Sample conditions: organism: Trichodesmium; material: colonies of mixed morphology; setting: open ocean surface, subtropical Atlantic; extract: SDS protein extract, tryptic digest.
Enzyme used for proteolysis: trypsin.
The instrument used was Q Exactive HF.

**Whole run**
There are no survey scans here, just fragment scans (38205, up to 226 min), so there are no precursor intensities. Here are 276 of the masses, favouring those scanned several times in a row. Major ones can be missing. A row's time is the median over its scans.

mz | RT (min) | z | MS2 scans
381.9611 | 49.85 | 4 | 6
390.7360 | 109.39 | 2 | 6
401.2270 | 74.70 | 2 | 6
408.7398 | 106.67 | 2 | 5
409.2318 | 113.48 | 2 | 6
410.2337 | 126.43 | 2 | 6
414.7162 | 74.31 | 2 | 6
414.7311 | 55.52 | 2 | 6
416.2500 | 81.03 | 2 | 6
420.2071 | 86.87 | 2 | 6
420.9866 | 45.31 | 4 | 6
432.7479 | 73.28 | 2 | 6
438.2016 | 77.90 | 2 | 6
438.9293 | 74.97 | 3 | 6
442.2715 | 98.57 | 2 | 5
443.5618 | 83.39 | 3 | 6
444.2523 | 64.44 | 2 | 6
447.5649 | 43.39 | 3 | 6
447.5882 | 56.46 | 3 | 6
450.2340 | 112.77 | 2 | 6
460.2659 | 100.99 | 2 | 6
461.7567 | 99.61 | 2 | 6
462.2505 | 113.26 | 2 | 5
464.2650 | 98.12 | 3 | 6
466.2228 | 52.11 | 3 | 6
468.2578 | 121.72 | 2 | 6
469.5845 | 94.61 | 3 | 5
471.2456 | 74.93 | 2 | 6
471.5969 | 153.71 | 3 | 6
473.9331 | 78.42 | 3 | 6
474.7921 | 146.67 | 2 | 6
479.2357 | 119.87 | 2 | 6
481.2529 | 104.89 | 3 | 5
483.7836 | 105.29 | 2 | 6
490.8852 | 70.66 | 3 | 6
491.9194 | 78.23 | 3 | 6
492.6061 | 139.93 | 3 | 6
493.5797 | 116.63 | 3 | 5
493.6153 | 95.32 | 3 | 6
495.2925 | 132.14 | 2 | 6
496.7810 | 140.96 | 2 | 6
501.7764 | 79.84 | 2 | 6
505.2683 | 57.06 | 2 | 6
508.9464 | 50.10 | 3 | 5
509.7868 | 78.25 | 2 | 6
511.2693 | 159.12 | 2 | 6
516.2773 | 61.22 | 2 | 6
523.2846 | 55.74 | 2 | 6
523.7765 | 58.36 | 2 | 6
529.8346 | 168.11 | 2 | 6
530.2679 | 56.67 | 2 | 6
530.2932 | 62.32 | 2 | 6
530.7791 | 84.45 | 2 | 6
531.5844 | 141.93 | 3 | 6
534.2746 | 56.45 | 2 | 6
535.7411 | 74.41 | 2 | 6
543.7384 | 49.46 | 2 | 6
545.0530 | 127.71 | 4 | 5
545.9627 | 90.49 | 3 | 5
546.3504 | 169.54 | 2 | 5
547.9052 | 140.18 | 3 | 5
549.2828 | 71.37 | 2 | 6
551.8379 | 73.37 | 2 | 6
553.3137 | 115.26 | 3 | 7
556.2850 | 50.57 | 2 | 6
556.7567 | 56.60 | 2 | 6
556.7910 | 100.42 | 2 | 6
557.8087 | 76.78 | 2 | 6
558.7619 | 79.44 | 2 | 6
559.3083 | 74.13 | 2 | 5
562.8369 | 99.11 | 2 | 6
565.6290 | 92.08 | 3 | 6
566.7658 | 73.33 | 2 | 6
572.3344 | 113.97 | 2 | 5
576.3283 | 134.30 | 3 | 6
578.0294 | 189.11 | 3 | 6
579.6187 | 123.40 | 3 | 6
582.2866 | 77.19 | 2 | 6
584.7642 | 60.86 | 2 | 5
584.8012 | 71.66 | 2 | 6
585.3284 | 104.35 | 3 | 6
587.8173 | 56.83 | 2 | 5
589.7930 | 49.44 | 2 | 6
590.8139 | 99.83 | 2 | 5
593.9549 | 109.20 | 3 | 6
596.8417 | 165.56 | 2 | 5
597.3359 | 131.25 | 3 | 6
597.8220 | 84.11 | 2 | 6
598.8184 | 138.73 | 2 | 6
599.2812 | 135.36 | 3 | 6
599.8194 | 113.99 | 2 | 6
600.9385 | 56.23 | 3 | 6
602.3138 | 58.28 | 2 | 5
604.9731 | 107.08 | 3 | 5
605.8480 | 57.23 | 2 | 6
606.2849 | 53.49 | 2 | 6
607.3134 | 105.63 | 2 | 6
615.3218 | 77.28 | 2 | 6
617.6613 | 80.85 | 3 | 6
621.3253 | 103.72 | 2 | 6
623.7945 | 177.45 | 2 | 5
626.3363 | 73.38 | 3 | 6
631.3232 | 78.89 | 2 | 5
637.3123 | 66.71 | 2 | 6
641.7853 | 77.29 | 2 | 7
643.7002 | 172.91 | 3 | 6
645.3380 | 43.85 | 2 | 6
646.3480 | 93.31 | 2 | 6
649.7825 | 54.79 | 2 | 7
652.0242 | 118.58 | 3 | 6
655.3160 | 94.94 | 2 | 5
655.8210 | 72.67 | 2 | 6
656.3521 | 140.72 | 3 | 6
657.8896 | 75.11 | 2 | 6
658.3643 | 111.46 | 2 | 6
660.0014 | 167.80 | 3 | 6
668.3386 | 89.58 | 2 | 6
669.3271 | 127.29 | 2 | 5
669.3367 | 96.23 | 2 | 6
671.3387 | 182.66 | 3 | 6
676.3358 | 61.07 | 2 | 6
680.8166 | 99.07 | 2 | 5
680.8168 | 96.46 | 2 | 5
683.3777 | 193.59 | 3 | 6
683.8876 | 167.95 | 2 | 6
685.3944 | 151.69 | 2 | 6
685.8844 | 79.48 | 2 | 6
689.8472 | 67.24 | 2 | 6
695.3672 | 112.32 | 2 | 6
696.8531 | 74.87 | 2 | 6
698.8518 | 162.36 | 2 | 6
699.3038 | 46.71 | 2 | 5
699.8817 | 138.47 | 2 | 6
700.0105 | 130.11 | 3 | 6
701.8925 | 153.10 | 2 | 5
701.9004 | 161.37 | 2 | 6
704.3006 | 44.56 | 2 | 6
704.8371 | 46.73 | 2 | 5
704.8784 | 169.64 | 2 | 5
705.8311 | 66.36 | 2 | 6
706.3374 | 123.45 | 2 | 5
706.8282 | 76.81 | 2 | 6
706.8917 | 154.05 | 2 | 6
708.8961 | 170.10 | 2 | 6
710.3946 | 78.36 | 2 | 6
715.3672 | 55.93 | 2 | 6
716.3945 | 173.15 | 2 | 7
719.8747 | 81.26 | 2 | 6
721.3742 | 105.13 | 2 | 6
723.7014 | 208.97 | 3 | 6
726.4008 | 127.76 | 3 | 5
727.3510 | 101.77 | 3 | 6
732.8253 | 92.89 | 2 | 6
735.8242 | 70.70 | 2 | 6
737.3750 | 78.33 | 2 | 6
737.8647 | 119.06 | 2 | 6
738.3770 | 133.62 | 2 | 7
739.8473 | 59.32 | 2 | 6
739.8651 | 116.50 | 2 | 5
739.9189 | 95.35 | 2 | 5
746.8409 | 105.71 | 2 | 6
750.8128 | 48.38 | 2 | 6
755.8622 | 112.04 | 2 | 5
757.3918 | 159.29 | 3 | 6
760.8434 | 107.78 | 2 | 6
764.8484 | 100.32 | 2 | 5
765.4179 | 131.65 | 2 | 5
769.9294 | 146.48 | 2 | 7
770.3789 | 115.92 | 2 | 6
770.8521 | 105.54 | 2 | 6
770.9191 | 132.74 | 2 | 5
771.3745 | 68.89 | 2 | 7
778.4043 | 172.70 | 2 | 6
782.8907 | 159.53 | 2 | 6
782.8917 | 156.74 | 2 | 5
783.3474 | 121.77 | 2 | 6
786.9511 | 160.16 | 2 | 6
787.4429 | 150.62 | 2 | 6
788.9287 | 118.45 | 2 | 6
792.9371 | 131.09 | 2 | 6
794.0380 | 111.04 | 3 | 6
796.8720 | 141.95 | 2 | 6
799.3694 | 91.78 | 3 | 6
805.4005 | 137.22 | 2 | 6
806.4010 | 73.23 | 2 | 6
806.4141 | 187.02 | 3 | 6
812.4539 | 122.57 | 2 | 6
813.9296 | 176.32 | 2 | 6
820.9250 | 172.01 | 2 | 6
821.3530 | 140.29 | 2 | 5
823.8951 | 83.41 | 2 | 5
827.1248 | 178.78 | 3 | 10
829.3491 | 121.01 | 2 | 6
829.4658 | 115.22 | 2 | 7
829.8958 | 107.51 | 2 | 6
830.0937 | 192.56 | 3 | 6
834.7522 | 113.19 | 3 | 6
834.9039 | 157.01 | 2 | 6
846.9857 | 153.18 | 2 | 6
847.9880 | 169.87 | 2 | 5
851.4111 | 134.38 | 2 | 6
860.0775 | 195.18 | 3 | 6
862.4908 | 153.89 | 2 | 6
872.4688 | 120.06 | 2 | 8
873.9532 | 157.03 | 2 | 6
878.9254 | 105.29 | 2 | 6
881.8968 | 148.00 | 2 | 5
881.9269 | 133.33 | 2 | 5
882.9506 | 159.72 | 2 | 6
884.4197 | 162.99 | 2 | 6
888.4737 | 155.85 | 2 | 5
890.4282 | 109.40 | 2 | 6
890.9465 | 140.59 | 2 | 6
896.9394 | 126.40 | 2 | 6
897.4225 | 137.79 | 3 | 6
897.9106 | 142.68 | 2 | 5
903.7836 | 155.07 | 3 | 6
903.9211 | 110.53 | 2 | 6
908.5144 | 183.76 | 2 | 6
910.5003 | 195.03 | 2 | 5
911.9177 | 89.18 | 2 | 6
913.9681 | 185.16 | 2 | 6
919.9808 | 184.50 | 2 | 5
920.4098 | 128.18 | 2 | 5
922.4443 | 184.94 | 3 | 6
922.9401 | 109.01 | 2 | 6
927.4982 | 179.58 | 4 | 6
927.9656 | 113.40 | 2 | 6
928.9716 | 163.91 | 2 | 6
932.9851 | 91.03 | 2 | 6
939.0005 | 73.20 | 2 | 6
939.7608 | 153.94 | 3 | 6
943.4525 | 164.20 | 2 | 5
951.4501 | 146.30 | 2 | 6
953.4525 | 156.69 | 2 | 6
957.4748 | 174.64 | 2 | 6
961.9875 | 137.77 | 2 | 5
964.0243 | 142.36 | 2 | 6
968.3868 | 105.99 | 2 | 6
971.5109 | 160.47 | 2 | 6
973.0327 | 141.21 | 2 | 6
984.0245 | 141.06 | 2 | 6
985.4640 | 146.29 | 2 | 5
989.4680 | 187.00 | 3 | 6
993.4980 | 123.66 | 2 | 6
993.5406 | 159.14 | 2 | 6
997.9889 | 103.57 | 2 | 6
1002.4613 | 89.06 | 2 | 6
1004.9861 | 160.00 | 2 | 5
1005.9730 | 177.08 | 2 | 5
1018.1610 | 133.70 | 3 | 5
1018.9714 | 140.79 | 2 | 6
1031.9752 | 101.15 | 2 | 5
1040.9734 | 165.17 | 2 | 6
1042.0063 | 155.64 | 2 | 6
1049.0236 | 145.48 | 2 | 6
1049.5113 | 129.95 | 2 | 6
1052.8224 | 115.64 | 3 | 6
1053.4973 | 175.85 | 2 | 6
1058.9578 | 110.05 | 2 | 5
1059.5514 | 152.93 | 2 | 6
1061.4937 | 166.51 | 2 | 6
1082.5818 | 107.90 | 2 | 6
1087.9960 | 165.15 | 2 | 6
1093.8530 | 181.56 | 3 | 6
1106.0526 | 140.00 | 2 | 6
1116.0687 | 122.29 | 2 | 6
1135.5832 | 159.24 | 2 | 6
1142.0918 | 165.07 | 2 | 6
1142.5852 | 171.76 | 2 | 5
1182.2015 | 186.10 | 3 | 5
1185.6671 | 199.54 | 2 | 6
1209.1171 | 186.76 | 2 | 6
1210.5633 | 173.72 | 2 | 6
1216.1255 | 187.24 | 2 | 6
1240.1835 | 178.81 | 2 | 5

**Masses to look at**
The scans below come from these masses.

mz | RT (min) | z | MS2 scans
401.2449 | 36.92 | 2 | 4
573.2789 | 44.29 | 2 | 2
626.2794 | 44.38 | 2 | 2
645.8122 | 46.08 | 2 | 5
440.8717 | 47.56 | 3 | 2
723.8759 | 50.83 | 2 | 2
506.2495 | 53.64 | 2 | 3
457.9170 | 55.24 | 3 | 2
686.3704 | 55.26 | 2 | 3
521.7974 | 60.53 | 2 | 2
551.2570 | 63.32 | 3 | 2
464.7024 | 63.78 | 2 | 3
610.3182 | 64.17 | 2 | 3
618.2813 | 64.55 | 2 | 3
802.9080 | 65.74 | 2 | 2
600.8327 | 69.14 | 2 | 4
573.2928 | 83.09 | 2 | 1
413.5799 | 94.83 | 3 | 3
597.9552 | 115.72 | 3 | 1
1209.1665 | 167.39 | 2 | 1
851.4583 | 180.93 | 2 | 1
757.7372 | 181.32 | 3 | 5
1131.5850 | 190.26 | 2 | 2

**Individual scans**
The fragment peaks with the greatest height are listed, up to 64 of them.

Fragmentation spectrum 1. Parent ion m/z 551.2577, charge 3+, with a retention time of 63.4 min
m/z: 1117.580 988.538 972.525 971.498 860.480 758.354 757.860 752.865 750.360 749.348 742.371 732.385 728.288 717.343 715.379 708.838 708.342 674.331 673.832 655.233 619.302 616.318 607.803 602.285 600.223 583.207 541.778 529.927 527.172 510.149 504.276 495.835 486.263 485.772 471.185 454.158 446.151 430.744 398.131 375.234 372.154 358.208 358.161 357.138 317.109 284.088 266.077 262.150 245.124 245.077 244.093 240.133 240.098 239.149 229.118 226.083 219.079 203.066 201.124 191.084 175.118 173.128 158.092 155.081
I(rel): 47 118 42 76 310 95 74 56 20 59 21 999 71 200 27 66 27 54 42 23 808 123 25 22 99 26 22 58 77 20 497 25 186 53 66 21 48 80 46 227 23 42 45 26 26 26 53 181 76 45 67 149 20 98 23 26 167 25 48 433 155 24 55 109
Explained peaks:
- y1+, 175.118
- y2+, 262.150
- y3+, 375.234
- y4+, 504.276
- y5+, 619.302
- y6+, 732.385
- y7+, 860.480
- y7++, 430.744
- y8+, 988.538
- y9+, 1117.580
- y10++, 616.318
- y11++, 673.832
- y12++, 717.343
- y13++, 752.865
- b2+, 219.079
- y1-NH3+, 158.092
- y2-NH3+, 245.124
- y3-NH3+, 358.208
- y4-H2O+, 486.263
- y8-H2O++, 485.772
- y10-NH3++, 607.803
- y12-H2O++, 708.342
- b2-CH4SO+, 155.081
- b4-CH4SO+, 357.138
- b5-CH4SO+, 471.185
- b6-CH4SO+, 600.223
- a2+, 191.084
- precursor-CH4SO+++, 529.927
- LS-CO internal, 173.128
- LS internal, 201.124
- SD internal, 203.066
- NE-H2O internal, 226.083
- LD internal, 229.118
- NE internal, 244.093
- DE internal, 245.077
- SDN internal, 317.109
- LDE internal, 358.161
- SDNE internal, 446.151
- y11++ isotope, 674.331
Sequence: M(ox)ASDNEQKLDELSR
Confidence: 0.99
Next best: none

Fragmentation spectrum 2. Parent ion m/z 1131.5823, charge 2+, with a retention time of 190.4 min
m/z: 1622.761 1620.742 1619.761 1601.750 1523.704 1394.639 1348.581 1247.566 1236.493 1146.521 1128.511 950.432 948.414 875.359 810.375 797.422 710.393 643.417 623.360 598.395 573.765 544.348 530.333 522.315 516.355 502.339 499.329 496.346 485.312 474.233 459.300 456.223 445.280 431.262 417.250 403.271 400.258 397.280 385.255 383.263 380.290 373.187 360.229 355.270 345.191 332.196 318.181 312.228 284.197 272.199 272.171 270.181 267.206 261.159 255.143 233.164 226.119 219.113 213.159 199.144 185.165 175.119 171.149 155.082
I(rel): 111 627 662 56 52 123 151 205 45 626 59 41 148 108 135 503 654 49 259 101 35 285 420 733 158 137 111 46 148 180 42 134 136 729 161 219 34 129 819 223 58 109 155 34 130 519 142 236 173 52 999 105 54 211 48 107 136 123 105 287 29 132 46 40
Explained peaks:
- y1+, 175.119
- y2+, 272.171
- y3+, 385.255
- y4+, 522.315
- y5+, 623.360
- y6+, 710.393
- y7+, 797.422
- y8+, 948.414
- y10+, 1146.521
- y10++, 573.765
- y11+, 1247.566
- y12+, 1394.639
- y15+, 1619.761
- y15++, 810.375
- b2+, 199.144
- b3+, 312.228
- b4+, 459.300
- b5+, 530.333
- b6+, 643.417
- y2-NH3+, 255.143
- y10-H2O+, 1128.511
- y15-H2O+, 1601.750
- a2+, 171.149
- a5+, 502.339
- PG internal, 155.082
- VL-CO internal, 185.165
- VL internal, 213.159
- FA internal, 219.113
- PGA internal, 226.119
- LF-CO internal, 233.164
- LF internal, 261.159
- LFA internal, 332.196
- VLF internal, 360.229
- PGAF internal, 373.187
- VLFA internal, 431.262
- LFAL internal, 445.280
- PGAFT internal, 474.233
Sequence: VVLFALPGAFTPTC(triox)SSTHLPR
Confidence: 0.90
Next best: none

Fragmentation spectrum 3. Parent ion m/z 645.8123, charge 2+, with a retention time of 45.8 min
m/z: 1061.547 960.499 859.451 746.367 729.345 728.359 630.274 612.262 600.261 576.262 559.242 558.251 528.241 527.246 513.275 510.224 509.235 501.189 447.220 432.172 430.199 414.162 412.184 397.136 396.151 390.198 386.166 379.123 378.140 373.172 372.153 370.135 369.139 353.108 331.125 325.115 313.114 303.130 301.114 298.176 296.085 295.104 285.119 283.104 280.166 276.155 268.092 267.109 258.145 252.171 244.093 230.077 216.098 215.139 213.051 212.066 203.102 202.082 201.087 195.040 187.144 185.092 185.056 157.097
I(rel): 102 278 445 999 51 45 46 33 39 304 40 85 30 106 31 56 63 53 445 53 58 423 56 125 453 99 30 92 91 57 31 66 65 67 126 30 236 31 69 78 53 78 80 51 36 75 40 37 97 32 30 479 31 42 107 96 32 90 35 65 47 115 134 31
Explained peaks:
- y2+, 276.155
- y3+, 390.198
- y4+, 447.220
- y5+, 576.262
- y7+, 746.367
- y8+, 859.451
- y9+, 960.499
- y10+, 1061.547
- b2+, 230.077
- b3+, 331.125
- b4+, 432.172
- y2-H2O+, 258.145
- y3-NH3+, 373.172
- y5-H2O+, 558.251
- y6-NH3+, 630.274
- y7-H2O+, 728.359
- y7-NH3+, 729.345
- b2-H2O+, 212.066
- b2-NH3+, 213.051
- b3-H2O+, 313.114
- b4-H2O+, 414.162
- b5-H2O+, 527.246
- a2+, 202.082
- a3+, 303.130
- TT-H2O internal, 185.092
- TI-CO internal, 187.144
- AE internal, 201.087
- TT internal, 203.102
- TI internal, 215.139
- NT internal, 216.098
- NE internal, 244.093
- EGN-H2O internal, 283.104
- EGN internal, 301.114
- AEGN internal, 372.153
Sequence: DNTTIVAEGNEK
Confidence: 0.99
Next best: none

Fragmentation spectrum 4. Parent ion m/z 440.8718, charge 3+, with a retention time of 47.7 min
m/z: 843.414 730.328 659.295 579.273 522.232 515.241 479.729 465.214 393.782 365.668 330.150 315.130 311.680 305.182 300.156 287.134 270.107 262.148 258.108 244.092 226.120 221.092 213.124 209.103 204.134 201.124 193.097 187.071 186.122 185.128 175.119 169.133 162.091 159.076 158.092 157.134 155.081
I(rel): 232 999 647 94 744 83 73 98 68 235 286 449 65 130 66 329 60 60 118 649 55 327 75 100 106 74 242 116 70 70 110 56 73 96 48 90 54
Explained peaks:
- y2+, 204.134
- y3+, 305.182
- y4+, 465.214
- y5+, 522.232
- y6+, 659.295
- y6++, 330.150
- y7+, 730.328
- y7++, 365.668
- y8+, 843.414
- y10++, 515.241
- y12++, 579.273
- b2+, 221.092
- y2-H2O+, 186.122
- a2+, 193.097
- AI-CO internal, 157.134
- TG internal, 159.076
- AI internal, 185.128
- AD internal, 187.071
- AH internal, 209.103
- GAD internal, 244.092
- ADA internal, 258.108
- DAI internal, 300.156
- GADA internal, 315.130
Sequence: YGADAIAHGC(cam)TGK
Confidence: 0.99
Next best: none

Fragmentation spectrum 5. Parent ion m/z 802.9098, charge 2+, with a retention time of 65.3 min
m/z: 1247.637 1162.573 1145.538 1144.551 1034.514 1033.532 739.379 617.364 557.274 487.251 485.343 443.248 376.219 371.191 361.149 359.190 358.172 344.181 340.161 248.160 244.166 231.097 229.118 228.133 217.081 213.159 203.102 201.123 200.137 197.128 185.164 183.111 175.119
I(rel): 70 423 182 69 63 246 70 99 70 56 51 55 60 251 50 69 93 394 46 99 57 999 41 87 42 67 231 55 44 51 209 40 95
Explained peaks:
- y2+, 248.160
- y3+, 376.219
- y5+, 617.364
- y9+, 1033.532
- y10+, 1162.573
- b2+, 231.097
- b3+, 344.181
- b4+, 443.248
- y3-NH3+, 359.190
- y4-NH3+, 487.251
- y10-H2O+, 1144.551
- y10-NH3+, 1145.538
- a2+, 203.102
- LV-CO internal, 185.164
- VE-CO internal, 201.123
- LV internal, 213.159
- ES internal, 217.081
- VE internal, 229.118
- QQT-H2O internal, 340.161
- QQT internal, 358.172
Sequence: TELVESNSQLQQTK
Confidence: 0.99
Next best: none

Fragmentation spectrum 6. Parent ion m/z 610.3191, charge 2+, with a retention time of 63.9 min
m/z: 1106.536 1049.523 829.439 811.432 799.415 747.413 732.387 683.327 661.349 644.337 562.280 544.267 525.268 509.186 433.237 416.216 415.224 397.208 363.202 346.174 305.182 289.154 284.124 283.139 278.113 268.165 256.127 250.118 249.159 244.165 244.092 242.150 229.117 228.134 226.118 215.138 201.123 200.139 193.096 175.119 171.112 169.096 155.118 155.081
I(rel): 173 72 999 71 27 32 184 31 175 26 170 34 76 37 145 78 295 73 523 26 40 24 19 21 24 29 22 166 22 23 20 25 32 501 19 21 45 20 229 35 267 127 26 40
Explained peaks:
- y3+, 305.182
- y4+, 433.237
- y5+, 562.280
- y6+, 661.349
- y7+, 732.387
- y8+, 829.439
- y8++, 415.224
- y10+, 1049.523
- y10++, 525.268
- y11+, 1106.536
- b2+, 171.112
- b3+, 228.134
- y4-NH3+, 416.216
- y5-H2O+, 544.267
- y8-H2O+, 811.432
- a3+, 200.139
- PA internal, 169.096
- VE-CO internal, 201.123
- VE internal, 229.117
- PAV internal, 268.165
- GGY internal, 278.113
- PAVE internal, 397.208
Sequence: IGGYPAVEQGTK
Confidence: 0.99
Next best: none

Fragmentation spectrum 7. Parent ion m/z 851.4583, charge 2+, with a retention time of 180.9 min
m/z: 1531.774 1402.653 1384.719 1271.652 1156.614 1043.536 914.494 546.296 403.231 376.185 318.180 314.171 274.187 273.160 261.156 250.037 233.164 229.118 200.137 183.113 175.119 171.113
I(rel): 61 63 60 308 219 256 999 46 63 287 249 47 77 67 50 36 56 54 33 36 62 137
Explained peaks: no assignments
Sequence: none found

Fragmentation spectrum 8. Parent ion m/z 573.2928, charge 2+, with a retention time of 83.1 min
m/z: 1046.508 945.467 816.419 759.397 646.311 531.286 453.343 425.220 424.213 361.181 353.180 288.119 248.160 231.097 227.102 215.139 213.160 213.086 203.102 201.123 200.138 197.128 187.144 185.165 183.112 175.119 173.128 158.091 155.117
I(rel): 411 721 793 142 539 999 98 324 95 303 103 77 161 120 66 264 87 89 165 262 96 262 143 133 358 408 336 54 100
Explained peaks:
- y1+, 175.119
- y3+, 361.181
- y5+, 531.286
- y6+, 646.311
- y7+, 759.397
- y8+, 816.419
- y9+, 945.467
- y10+, 1046.508
- b2+, 201.123
- y1-NH3+, 158.091
- b2-H2O+, 183.112
- a2+, 173.128
- TE-CO internal, 203.102
- TE-H2O internal, 213.086
- TE internal, 231.097
- TEG internal, 288.119
Sequence: VTEGLDGLGER
Confidence: 0.99
Next best: none

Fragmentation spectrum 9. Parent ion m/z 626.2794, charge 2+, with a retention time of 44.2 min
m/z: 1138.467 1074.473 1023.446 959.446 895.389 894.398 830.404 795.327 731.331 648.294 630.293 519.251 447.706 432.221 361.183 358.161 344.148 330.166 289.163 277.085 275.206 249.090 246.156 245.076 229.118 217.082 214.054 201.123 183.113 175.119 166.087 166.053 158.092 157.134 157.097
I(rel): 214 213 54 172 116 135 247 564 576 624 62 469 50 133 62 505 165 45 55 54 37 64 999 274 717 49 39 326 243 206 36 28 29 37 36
Explained peaks:
- y1+, 175.119
- y2+, 246.156
- y3+, 361.183
- y4+, 432.221
- y5+, 519.251
- y6+, 648.294
- y7+, 795.327
- y8+, 894.398
- y8++, 447.706
- y9+, 1023.446
- y10+, 1138.467
- b2+, 229.118
- b3+, 358.161
- y1-NH3+, 158.092
- y7-CH4SO+, 731.331
- y8-CH4SO+, 830.404
- y9-CH4SO+, 959.446
- y10-CH4SO+, 1074.473
- a2+, 201.123
- a3+, 330.166
- ES internal, 217.082
- DE internal, 245.076
- M(ox)E-CO internal, 249.090
- M(ox)E internal, 277.085
- DEV internal, 344.148
Sequence: IDEVM(ox)ESADAR
Confidence: 0.99
Next best: none

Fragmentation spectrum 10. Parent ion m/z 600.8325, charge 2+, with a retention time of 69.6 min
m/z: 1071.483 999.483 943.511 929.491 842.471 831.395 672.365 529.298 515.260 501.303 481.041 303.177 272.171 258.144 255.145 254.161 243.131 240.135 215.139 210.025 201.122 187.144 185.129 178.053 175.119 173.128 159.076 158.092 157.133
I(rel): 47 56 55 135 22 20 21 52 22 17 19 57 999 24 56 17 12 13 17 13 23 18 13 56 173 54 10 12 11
Explained peaks:
- y1+, 175.119
- y2+, 272.171
- y6+, 672.365
- y8+, 842.471
- y9+, 943.511
- b2+, 258.144
- b5+, 529.298
- b9+, 929.491
- y1-NH3+, 158.092
- y2-H2O+, 254.161
- y2-NH3+, 255.145
- b2-H2O+, 240.135
- a5+, 501.303
- AL-CO internal, 157.133
- TG internal, 159.076
- AL internal, 185.129
- IT-CO internal, 187.144
- IT internal, 215.139
Sequence: KETGITALDPR
Confidence: 0.99
Next best: none

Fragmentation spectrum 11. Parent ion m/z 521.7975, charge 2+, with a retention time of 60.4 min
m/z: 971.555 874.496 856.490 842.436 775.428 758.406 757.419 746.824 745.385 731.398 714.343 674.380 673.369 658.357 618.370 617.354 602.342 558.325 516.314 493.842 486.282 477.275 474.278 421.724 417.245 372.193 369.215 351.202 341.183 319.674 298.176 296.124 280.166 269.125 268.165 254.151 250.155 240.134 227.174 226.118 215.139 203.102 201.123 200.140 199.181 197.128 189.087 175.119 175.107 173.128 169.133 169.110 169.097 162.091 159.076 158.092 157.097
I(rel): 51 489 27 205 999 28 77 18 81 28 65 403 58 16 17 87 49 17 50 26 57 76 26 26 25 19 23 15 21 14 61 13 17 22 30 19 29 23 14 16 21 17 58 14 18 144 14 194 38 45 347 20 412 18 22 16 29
Explained peaks:
- y1+, 175.119
- y3+, 417.245
- y4+, 516.314
- y5+, 617.354
- y6+, 674.380
- y7+, 775.428
- y8+, 874.496
- y9+, 971.555
- y9++, 486.282
- b2+, 169.097
- b3+, 268.165
- b4+, 369.215
- y1-NH3+, 158.092
- y7-H2O+, 757.419
- y7-NH3+, 758.406
- y8-H2O+, 856.490
- y9-H2O++, 477.275
- b3-H2O+, 250.155
- b4-H2O+, 351.202
- TG internal, 159.076
- PV-CO internal, 169.133
- VT-CO internal, 173.128
- PV internal, 197.128
- VT internal, 201.123
- PVT-H2O internal, 280.166
- PVT internal, 298.176
Sequence: APVTGTVIER
Confidence: 0.99
Next best: none

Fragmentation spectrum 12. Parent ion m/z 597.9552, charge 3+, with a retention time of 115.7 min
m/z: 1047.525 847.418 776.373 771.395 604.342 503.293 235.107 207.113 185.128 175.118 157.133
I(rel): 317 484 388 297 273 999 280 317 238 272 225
Explained peaks:
- y1+, 175.118
- y5+, 503.293
- y6+, 604.342
- y8+, 847.418
- b2+, 185.128
- a2+, 157.133
Sequence: LANELM(ox)DAANETGSAIR
Confidence: 0.90
Next best: none

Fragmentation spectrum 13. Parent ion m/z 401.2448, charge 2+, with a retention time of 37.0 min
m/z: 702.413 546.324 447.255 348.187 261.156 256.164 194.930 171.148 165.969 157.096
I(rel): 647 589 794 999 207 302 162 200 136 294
Explained peaks:
- y2+, 261.156
- y3+, 348.187
- y4+, 447.255
- y5+, 546.324
- y7+, 702.413
- b2+, 157.096
- b3+, 256.164
Sequence: VGVVVSNK
Confidence: 0.99
Next best: none

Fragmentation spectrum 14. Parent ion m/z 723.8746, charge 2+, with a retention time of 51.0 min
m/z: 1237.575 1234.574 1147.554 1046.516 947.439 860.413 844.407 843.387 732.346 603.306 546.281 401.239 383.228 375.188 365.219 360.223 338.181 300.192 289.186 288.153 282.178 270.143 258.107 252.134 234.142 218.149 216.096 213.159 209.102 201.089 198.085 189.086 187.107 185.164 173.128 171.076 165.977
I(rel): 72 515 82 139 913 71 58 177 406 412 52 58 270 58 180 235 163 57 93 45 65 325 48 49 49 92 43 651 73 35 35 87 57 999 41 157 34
Explained peaks:
- y2+, 218.149
- y3+, 289.186
- y4+, 360.223
- y6+, 546.281
- y7+, 603.306
- y8+, 732.346
- y9+, 860.413
- y10+, 947.439
- y11+, 1046.516
- y12+, 1147.554
- y13+, 1234.574
- b2+, 213.159
- b3+, 300.192
- b4+, 401.239
- y9-NH3+, 843.387
- b3-H2O+, 282.178
- b4-H2O+, 383.228
- a2+, 185.164
- ST-H2O internal, 171.076
- VS internal, 187.107
- ST internal, 189.086
- SQ-H2O internal, 198.085
- SQ internal, 216.096
- QE internal, 258.107
- VST-H2O internal, 270.143
- VST internal, 288.153
- STVS internal, 375.188
Sequence: LVSTVSQEGGEAAAK
Confidence: 0.99
Next best: none

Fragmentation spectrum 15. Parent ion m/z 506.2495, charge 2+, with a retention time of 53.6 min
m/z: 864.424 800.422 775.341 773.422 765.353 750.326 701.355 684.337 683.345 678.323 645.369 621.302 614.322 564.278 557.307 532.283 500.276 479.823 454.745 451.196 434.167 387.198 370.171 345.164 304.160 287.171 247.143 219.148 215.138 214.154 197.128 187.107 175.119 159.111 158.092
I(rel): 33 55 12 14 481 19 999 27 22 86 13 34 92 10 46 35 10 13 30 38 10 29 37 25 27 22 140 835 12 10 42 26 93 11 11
Explained peaks:
- y1+, 175.119
- y2+, 304.160
- y3+, 451.196
- y4+, 564.278
- y5+, 621.302
- y6+, 678.323
- y7+, 765.353
- y8+, 864.424
- b2+, 247.143
- y1-NH3+, 158.092
- y3-CH4SO+, 387.198
- y3-NH3+, 434.167
- y5-CH4SO+, 557.307
- y6-CH4SO+, 614.322
- y7-CH4SO+, 701.355
- y8-CH4SO+, 800.422
- a2+, 219.148
- VS-CO internal, 159.111
- VS internal, 187.107
Sequence: FVSGGIM(ox)ER
Confidence: 0.99
Next best: none

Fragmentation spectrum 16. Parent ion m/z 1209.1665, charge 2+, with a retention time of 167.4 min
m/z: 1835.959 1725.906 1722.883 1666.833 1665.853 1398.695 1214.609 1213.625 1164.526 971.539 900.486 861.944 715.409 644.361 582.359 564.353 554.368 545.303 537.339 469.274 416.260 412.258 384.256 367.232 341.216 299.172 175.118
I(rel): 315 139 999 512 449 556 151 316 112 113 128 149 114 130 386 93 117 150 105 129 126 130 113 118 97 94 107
Explained peaks:
- y1+, 175.118
- y4+, 416.260
- y5+, 545.303
- y6+, 644.361
- y7+, 715.409
- y9+, 900.486
- y13+, 1213.625
- y15+, 1398.695
- y18+, 1665.853
- y19+, 1722.883
- y19++, 861.944
- y20+, 1835.959
- b4+, 341.216
- b7+, 582.359
- b7-H2O+, 564.353
- a7+, 554.368
- IGQ internal, 299.172
Sequence: LAVGLGAIGPGIGQGNAAGQAVEGIAR
Confidence: 0.99
Next best: none

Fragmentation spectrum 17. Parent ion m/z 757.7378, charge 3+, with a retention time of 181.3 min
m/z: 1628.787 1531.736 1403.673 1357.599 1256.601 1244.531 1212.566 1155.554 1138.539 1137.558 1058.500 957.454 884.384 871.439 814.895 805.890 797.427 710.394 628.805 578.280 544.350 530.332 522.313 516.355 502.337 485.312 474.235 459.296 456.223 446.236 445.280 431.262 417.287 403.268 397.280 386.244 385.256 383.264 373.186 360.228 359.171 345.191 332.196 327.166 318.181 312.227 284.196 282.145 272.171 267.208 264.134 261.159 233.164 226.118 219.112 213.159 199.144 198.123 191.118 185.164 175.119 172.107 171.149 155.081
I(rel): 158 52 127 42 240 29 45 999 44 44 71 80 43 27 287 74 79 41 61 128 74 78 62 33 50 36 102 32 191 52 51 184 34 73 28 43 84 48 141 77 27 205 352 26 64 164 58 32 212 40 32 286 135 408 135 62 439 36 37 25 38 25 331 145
Relative to scan 2, this peptide measures about 9.04 Da heavier. Recurring here: scan 2's b4+, b5+, y1+, y2+, y3+, y4+, y6+ and y7+. Moved by the same mass, divided by the ion's charge: that scan's y8+ to 957.454, y10+ to 1155.554, y10++ to 578.280, y11+ to 1256.601, y12+ to 1403.673.
Explained peaks:
- y1+, 175.119
- y2+, 272.171
- y3+, 385.256
- y4+, 522.313
- y6+, 710.394
- y7+, 797.427
- y8+, 957.454
- y9+, 1058.500
- y10+, 1155.554
- y10++, 578.280
- y11+, 1256.601
- y11++, 628.805
- y12+, 1403.673
- y14+, 1531.736
- y15+, 1628.787
- y15++, 814.895
- y16++, 871.439
- b2+, 199.144
- b3+, 312.227
- b4+, 459.296
- b5+, 530.332
- y10-NH3+, 1138.539
- y15-H2O++, 805.890
- a2+, 171.149
- a5+, 502.337
- PG internal, 155.081
- VL-CO internal, 185.164
- FA-CO internal, 191.118
- VL internal, 213.159
- FA internal, 219.112
- PGA internal, 226.118
- LF-CO internal, 233.164
- LF internal, 261.159
- LFA internal, 332.196
- VLF internal, 360.228
- PGAF internal, 373.186
- VLFA internal, 431.262
- LFAL internal, 445.280
- PGAFT internal, 474.235
Sequence: VVLFALPGAFTPTC(cam)SSTHLPR
Confidence: 0.99
Next best: none

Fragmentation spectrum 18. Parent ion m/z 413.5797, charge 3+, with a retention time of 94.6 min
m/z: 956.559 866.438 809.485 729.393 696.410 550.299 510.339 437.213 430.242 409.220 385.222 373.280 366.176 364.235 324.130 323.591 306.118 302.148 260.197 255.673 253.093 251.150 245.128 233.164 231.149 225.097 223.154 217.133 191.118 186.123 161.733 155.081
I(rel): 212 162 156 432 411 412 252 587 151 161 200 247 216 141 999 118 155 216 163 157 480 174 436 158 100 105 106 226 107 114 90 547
Explained peaks:
- y2+, 260.197
- y3+, 373.280
- y4+, 510.339
- y4++, 255.673
- y6+, 696.410
- y7+, 809.485
- y8+, 956.559
- b2+, 186.123
- b4+, 430.242
- b7+, 729.393
- GPF internal, 302.148
- ADH internal, 324.130
- HLL internal, 364.235
- DHL internal, 366.176
- IADH internal, 437.213
Sequence: KGPFIADHLLK
Confidence: 0.99
Next best: none

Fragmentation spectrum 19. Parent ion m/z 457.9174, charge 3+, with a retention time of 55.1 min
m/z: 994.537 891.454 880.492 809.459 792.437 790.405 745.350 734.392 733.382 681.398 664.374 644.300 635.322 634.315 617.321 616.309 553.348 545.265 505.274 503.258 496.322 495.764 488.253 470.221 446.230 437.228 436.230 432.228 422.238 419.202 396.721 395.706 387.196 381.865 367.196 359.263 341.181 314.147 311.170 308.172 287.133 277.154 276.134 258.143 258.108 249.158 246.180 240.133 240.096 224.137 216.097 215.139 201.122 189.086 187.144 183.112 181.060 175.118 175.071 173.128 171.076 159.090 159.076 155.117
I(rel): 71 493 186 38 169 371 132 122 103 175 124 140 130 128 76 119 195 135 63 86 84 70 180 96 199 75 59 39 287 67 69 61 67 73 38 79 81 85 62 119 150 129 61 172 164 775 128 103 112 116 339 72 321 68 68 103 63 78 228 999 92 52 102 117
Explained peaks:
- y2+, 246.180
- y3+, 359.263
- y4+, 496.322
- y5+, 553.348
- y6+, 681.398
- y7+, 809.459
- y8+, 880.492
- y9+, 994.537
- b2+, 277.154
- y6-NH3+, 664.374
- y7-NH3+, 792.437
- y7-NH3++, 396.721
- b5-H2O+, 545.265
- a2+, 249.158
- TNA internal, 287.133
- GHL internal, 308.172
- QGHL internal, 436.230
Sequence: YLTNAQQGHLVK
Confidence: 0.99
Next best: none

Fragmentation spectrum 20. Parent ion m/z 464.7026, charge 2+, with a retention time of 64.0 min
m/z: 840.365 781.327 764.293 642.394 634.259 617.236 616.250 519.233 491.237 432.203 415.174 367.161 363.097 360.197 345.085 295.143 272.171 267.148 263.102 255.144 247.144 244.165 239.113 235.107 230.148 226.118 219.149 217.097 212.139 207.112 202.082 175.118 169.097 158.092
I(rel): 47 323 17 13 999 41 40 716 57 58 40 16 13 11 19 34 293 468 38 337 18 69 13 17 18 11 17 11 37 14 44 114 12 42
Explained peaks:
- y1+, 175.118
- y2+, 272.171
- y3+, 432.203
- y4+, 519.233
- y5+, 634.259
- y6+, 781.327
- b2+, 295.143
- y1-NH3+, 158.092
- y2-NH3+, 255.144
- y3-NH3+, 415.174
- y5-H2O+, 616.250
- y5-NH3+, 617.236
- a2+, 267.148
- FD-CO internal, 235.107
- FD internal, 263.102
- DSC(cam)-H2O internal, 345.085
- DSC(cam) internal, 363.097
Sequence: FFDSC(cam)PR
Confidence: 0.99
Next best: none

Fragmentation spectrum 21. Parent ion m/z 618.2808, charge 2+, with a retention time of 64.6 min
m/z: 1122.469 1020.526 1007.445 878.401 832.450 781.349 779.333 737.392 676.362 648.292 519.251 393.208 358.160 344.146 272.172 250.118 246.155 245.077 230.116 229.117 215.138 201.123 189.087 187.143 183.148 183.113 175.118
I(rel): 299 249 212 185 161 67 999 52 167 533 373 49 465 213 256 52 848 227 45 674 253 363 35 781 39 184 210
Against scan 9, the neutral mass is about 16.00 Da lighter. Recurring here: scan 9's b2+, b3+, y1+, y2+, y5+ and y6+. Moved by the same mass: scan 9's y7+ to 779.333, y8+ to 878.401, y9+ to 1007.445, y10+ to 1122.469.
Explained peaks:
- y1+, 175.118
- y2+, 246.155
- y5+, 519.251
- y6+, 648.292
- y7+, 779.333
- y8+, 878.401
- y9+, 1007.445
- y10+, 1122.469
- b2+, 229.117
- b3+, 358.160
- a2+, 201.123
- DE internal, 245.077
- DEV internal, 344.146
Sequence: IDEVMESADAR
Confidence: 0.99
Next best: none

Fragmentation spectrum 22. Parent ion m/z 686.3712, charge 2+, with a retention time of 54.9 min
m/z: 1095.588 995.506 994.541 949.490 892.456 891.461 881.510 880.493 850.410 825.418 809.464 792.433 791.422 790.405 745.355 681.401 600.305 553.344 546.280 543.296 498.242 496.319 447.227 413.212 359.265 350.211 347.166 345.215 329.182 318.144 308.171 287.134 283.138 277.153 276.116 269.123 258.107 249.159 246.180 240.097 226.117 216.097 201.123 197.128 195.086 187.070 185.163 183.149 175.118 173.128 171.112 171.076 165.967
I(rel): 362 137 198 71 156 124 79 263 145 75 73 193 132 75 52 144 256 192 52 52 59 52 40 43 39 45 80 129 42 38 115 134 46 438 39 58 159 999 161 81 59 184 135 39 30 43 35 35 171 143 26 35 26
The same neutral mass as scan 19, in a different charge state and at about the same time. Shared peaks include that scan's y2+, y3+, y4+, y5+, y6+, y7+, y8+ and y9+.
Explained peaks:
- y2+, 246.180
- y3+, 359.265
- y4+, 496.319
- y5+, 553.344
- y6+, 681.401
- y7+, 809.464
- y8+, 880.493
- y9+, 994.541
- y10+, 1095.588
- b2+, 277.153
- y7-NH3+, 792.433
- b9-H2O++, 498.242
- a2+, 249.159
- GH internal, 195.086
- TN internal, 216.097
- TNA-H2O internal, 269.123
- TNA internal, 287.134
- GHL internal, 308.171
- LTN internal, 329.182
Sequence: YLTNAQQGHLVK
Confidence: 0.99
Next best: none

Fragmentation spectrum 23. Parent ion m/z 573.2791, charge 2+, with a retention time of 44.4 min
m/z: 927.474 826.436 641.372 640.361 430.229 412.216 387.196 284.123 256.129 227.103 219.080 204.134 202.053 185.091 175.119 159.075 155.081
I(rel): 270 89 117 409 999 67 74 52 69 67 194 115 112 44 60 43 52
Explained peaks:
- y2+, 204.134
- y4+, 430.229
- y6+, 640.361
- y8+, 826.436
- y9+, 927.474
- b2+, 219.080
- y4-H2O+, 412.216
- b2-CH4SO+, 155.081
- b3-CH4SO+, 256.129
- TG internal, 159.075
- EP internal, 227.103
- GEP internal, 284.123
Sequence: AM(ox)TGEPLPEGK
Confidence: 0.99
Next best: none

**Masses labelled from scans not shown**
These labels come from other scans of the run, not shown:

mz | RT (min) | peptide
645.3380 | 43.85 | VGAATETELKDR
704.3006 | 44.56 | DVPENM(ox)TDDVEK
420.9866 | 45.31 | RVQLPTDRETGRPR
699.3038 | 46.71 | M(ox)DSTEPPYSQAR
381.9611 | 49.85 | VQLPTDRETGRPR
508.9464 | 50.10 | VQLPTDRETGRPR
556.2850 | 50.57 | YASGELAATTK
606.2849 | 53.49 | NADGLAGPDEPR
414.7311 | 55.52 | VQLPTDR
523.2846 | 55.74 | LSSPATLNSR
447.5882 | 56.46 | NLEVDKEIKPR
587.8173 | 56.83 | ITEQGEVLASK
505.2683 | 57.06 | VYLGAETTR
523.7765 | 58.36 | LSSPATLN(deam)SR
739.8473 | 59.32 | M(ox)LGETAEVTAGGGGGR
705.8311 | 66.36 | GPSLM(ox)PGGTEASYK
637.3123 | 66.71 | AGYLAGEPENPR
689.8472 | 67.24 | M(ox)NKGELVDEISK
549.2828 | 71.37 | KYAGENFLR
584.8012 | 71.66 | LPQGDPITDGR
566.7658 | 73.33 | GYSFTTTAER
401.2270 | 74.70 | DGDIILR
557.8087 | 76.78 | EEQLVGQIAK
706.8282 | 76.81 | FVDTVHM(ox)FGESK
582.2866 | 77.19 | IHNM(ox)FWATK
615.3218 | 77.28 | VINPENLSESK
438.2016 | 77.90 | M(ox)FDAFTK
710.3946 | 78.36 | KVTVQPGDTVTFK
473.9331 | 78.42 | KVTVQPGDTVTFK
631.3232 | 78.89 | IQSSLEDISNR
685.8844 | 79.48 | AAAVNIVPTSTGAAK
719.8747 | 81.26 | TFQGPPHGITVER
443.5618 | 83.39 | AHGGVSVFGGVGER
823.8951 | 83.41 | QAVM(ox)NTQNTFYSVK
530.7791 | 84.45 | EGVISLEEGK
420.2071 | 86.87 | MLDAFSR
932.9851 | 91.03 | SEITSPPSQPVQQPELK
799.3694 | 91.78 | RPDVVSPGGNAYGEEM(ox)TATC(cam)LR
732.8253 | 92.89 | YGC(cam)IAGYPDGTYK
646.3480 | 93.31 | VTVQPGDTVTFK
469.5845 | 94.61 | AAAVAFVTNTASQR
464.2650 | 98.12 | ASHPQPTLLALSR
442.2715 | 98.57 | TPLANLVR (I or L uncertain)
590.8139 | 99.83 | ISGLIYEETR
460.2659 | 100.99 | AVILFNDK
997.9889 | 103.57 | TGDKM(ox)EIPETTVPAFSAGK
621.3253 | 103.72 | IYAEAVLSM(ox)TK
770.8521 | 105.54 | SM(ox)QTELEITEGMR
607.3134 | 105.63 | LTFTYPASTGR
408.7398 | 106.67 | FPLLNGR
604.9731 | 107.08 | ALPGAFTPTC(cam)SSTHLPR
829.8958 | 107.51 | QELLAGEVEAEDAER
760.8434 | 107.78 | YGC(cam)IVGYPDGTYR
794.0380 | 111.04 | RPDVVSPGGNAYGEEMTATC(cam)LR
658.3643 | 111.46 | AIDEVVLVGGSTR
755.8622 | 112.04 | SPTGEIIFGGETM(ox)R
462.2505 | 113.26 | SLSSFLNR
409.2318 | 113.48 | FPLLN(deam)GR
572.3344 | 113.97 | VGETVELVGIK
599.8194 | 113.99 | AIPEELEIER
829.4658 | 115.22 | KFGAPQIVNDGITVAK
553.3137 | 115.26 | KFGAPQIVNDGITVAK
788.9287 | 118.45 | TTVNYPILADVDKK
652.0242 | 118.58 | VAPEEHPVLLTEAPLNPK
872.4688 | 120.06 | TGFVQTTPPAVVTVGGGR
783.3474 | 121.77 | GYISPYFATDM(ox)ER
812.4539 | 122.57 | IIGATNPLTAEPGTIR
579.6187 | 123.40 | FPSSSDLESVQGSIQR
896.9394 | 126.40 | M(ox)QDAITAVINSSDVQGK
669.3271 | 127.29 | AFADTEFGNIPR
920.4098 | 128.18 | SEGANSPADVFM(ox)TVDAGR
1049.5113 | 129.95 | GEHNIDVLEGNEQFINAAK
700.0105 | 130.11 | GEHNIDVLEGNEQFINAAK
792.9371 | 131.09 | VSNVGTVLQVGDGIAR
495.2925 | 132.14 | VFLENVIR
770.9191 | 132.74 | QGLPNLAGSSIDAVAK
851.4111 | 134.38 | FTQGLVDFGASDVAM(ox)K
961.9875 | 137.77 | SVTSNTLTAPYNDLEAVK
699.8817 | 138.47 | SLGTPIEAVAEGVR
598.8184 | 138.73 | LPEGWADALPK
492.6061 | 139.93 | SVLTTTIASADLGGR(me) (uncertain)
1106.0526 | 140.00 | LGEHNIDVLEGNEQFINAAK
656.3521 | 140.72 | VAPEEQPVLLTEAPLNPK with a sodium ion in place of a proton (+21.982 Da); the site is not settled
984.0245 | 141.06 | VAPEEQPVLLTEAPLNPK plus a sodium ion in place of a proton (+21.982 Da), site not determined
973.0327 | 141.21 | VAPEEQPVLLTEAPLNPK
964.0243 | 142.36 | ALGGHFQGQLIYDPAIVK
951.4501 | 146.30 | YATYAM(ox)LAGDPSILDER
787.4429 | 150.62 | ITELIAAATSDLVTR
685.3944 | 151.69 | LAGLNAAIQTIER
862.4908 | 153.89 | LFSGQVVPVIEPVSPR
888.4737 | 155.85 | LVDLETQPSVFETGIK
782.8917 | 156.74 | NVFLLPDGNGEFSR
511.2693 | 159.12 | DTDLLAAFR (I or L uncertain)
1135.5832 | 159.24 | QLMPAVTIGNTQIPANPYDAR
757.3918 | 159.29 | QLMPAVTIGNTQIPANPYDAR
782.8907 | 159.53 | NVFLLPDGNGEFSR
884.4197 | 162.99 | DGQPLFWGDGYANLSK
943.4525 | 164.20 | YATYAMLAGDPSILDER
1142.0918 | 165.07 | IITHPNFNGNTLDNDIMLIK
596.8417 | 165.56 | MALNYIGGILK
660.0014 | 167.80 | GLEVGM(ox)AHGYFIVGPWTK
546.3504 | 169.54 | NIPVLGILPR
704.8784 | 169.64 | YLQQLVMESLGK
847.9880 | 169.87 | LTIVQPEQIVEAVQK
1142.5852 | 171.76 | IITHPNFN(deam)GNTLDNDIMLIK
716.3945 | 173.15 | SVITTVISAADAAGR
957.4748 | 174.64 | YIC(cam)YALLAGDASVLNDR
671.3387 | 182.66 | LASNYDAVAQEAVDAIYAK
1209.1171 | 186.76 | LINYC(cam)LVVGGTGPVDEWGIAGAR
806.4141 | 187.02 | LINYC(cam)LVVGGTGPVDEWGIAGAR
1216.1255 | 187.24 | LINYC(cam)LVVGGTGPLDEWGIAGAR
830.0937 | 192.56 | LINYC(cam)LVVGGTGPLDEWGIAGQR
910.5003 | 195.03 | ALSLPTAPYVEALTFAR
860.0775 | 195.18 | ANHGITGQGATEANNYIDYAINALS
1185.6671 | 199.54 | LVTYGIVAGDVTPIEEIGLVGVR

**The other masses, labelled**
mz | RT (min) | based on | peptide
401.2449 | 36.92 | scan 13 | VGVVVSNK
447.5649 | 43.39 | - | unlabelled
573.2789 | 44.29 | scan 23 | AM(ox)TGEPLPEGK
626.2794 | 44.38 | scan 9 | IDEVM(ox)ESADAR
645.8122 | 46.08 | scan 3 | DNTTIVAEGNEK
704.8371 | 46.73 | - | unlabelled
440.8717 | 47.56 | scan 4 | YGADAIAHGC(cam)TGK
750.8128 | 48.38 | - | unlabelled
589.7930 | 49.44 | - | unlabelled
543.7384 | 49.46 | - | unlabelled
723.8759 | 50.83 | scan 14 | LVSTVSQEGGEAAAK
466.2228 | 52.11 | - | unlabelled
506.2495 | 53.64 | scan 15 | FVSGGIM(ox)ER
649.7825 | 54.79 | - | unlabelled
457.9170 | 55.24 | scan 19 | YLTNAQQGHLVK
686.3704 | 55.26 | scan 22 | YLTNAQQGHLVK
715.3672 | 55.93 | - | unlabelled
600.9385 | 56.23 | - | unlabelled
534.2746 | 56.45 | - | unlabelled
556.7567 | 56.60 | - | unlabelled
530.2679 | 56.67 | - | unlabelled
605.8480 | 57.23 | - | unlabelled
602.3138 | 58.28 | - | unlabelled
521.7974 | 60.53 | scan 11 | APVTGTVIER
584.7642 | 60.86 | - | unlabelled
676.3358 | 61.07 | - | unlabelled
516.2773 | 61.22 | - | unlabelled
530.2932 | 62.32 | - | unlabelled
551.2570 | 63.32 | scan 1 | M(ox)ASDNEQKLDELSR
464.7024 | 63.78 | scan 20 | FFDSC(cam)PR
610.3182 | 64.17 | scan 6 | IGGYPAVEQGTK
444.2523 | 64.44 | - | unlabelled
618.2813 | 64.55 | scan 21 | IDEVMESADAR
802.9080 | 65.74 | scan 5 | TELVESNSQLQQTK
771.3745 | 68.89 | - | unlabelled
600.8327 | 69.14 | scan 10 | KETGITALDPR
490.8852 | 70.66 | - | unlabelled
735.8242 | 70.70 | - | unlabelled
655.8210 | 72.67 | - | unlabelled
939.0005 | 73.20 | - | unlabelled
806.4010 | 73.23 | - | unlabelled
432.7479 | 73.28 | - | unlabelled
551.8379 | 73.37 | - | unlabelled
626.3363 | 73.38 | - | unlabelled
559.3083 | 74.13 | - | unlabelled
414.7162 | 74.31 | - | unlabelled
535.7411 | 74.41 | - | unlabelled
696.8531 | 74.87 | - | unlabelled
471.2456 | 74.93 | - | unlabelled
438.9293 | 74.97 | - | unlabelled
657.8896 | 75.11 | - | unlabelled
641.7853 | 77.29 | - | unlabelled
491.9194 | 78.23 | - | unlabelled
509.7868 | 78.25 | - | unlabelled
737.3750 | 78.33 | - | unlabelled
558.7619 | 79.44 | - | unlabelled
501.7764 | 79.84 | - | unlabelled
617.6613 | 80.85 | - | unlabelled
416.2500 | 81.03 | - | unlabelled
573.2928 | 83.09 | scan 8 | VTEGLDGLGER
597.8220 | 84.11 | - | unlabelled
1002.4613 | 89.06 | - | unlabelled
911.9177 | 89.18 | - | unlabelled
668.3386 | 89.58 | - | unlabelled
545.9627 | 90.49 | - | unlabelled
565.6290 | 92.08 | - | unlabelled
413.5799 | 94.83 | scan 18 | KGPFIADHLLK
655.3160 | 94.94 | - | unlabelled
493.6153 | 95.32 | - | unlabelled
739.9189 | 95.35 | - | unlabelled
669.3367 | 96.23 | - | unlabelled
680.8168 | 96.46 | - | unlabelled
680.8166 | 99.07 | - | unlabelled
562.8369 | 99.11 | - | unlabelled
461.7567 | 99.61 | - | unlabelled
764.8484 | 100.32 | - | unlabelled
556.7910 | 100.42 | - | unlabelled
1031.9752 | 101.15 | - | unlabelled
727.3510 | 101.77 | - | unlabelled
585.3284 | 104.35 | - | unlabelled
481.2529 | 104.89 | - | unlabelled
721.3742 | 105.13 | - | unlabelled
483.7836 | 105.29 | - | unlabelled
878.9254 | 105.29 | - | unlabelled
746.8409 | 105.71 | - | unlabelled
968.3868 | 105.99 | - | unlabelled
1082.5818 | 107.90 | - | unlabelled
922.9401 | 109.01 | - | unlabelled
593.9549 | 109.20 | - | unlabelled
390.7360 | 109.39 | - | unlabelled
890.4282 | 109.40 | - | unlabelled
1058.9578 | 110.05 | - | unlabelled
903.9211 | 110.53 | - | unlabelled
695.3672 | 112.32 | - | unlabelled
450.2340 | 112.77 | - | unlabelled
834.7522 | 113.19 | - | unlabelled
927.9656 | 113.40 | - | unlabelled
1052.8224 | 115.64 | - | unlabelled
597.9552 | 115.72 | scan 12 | LANELM(ox)DAANETGSAIR
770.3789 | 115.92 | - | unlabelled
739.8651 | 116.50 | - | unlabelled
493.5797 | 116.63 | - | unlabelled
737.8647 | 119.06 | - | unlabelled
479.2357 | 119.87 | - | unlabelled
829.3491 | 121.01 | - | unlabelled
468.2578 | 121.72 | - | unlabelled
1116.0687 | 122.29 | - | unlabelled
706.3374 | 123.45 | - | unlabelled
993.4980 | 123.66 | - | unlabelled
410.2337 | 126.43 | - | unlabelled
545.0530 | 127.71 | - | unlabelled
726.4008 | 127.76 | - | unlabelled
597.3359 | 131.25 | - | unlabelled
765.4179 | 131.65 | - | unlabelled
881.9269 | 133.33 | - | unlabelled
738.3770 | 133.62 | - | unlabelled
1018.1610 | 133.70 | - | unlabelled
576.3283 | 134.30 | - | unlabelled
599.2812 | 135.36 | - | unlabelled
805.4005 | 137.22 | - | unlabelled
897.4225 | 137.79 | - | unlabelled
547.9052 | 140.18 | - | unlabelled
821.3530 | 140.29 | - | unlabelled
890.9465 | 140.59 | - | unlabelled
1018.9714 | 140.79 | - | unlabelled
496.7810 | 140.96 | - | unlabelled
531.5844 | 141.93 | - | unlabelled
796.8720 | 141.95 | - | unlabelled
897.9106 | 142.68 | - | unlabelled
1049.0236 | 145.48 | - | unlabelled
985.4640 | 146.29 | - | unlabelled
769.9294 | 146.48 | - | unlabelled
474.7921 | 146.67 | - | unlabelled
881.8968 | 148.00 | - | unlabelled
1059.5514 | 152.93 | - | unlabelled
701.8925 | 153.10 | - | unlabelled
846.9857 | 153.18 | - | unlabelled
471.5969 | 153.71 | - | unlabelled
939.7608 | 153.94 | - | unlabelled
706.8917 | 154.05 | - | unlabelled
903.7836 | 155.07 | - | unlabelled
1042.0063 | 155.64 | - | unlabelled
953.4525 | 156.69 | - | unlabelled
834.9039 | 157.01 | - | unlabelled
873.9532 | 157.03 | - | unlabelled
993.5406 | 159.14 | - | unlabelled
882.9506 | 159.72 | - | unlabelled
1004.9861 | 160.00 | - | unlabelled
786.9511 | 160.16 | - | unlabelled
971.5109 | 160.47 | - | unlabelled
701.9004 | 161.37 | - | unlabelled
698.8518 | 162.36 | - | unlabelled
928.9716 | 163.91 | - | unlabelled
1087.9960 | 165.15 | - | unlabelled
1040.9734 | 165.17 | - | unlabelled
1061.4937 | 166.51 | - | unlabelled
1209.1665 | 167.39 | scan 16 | LAVGLGAIGPGIGQGNAAGQAVEGIAR
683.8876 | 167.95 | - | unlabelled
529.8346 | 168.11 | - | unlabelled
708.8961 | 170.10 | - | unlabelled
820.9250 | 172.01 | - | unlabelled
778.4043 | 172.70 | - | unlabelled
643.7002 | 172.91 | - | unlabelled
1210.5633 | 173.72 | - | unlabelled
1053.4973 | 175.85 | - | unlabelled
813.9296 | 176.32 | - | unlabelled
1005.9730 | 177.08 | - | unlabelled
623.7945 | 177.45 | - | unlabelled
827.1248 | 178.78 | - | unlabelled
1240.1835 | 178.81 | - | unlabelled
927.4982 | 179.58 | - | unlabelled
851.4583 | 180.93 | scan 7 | unlabelled
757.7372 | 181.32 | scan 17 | VVLFALPGAFTPTC(cam)SSTHLPR
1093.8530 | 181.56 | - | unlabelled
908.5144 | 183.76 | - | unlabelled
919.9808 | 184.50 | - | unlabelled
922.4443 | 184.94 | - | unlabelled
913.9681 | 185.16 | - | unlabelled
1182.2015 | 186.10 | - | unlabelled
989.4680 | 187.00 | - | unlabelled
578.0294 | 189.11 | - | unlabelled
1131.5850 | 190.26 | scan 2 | VVLFALPGAFTPTC(triox)SSTHLPR
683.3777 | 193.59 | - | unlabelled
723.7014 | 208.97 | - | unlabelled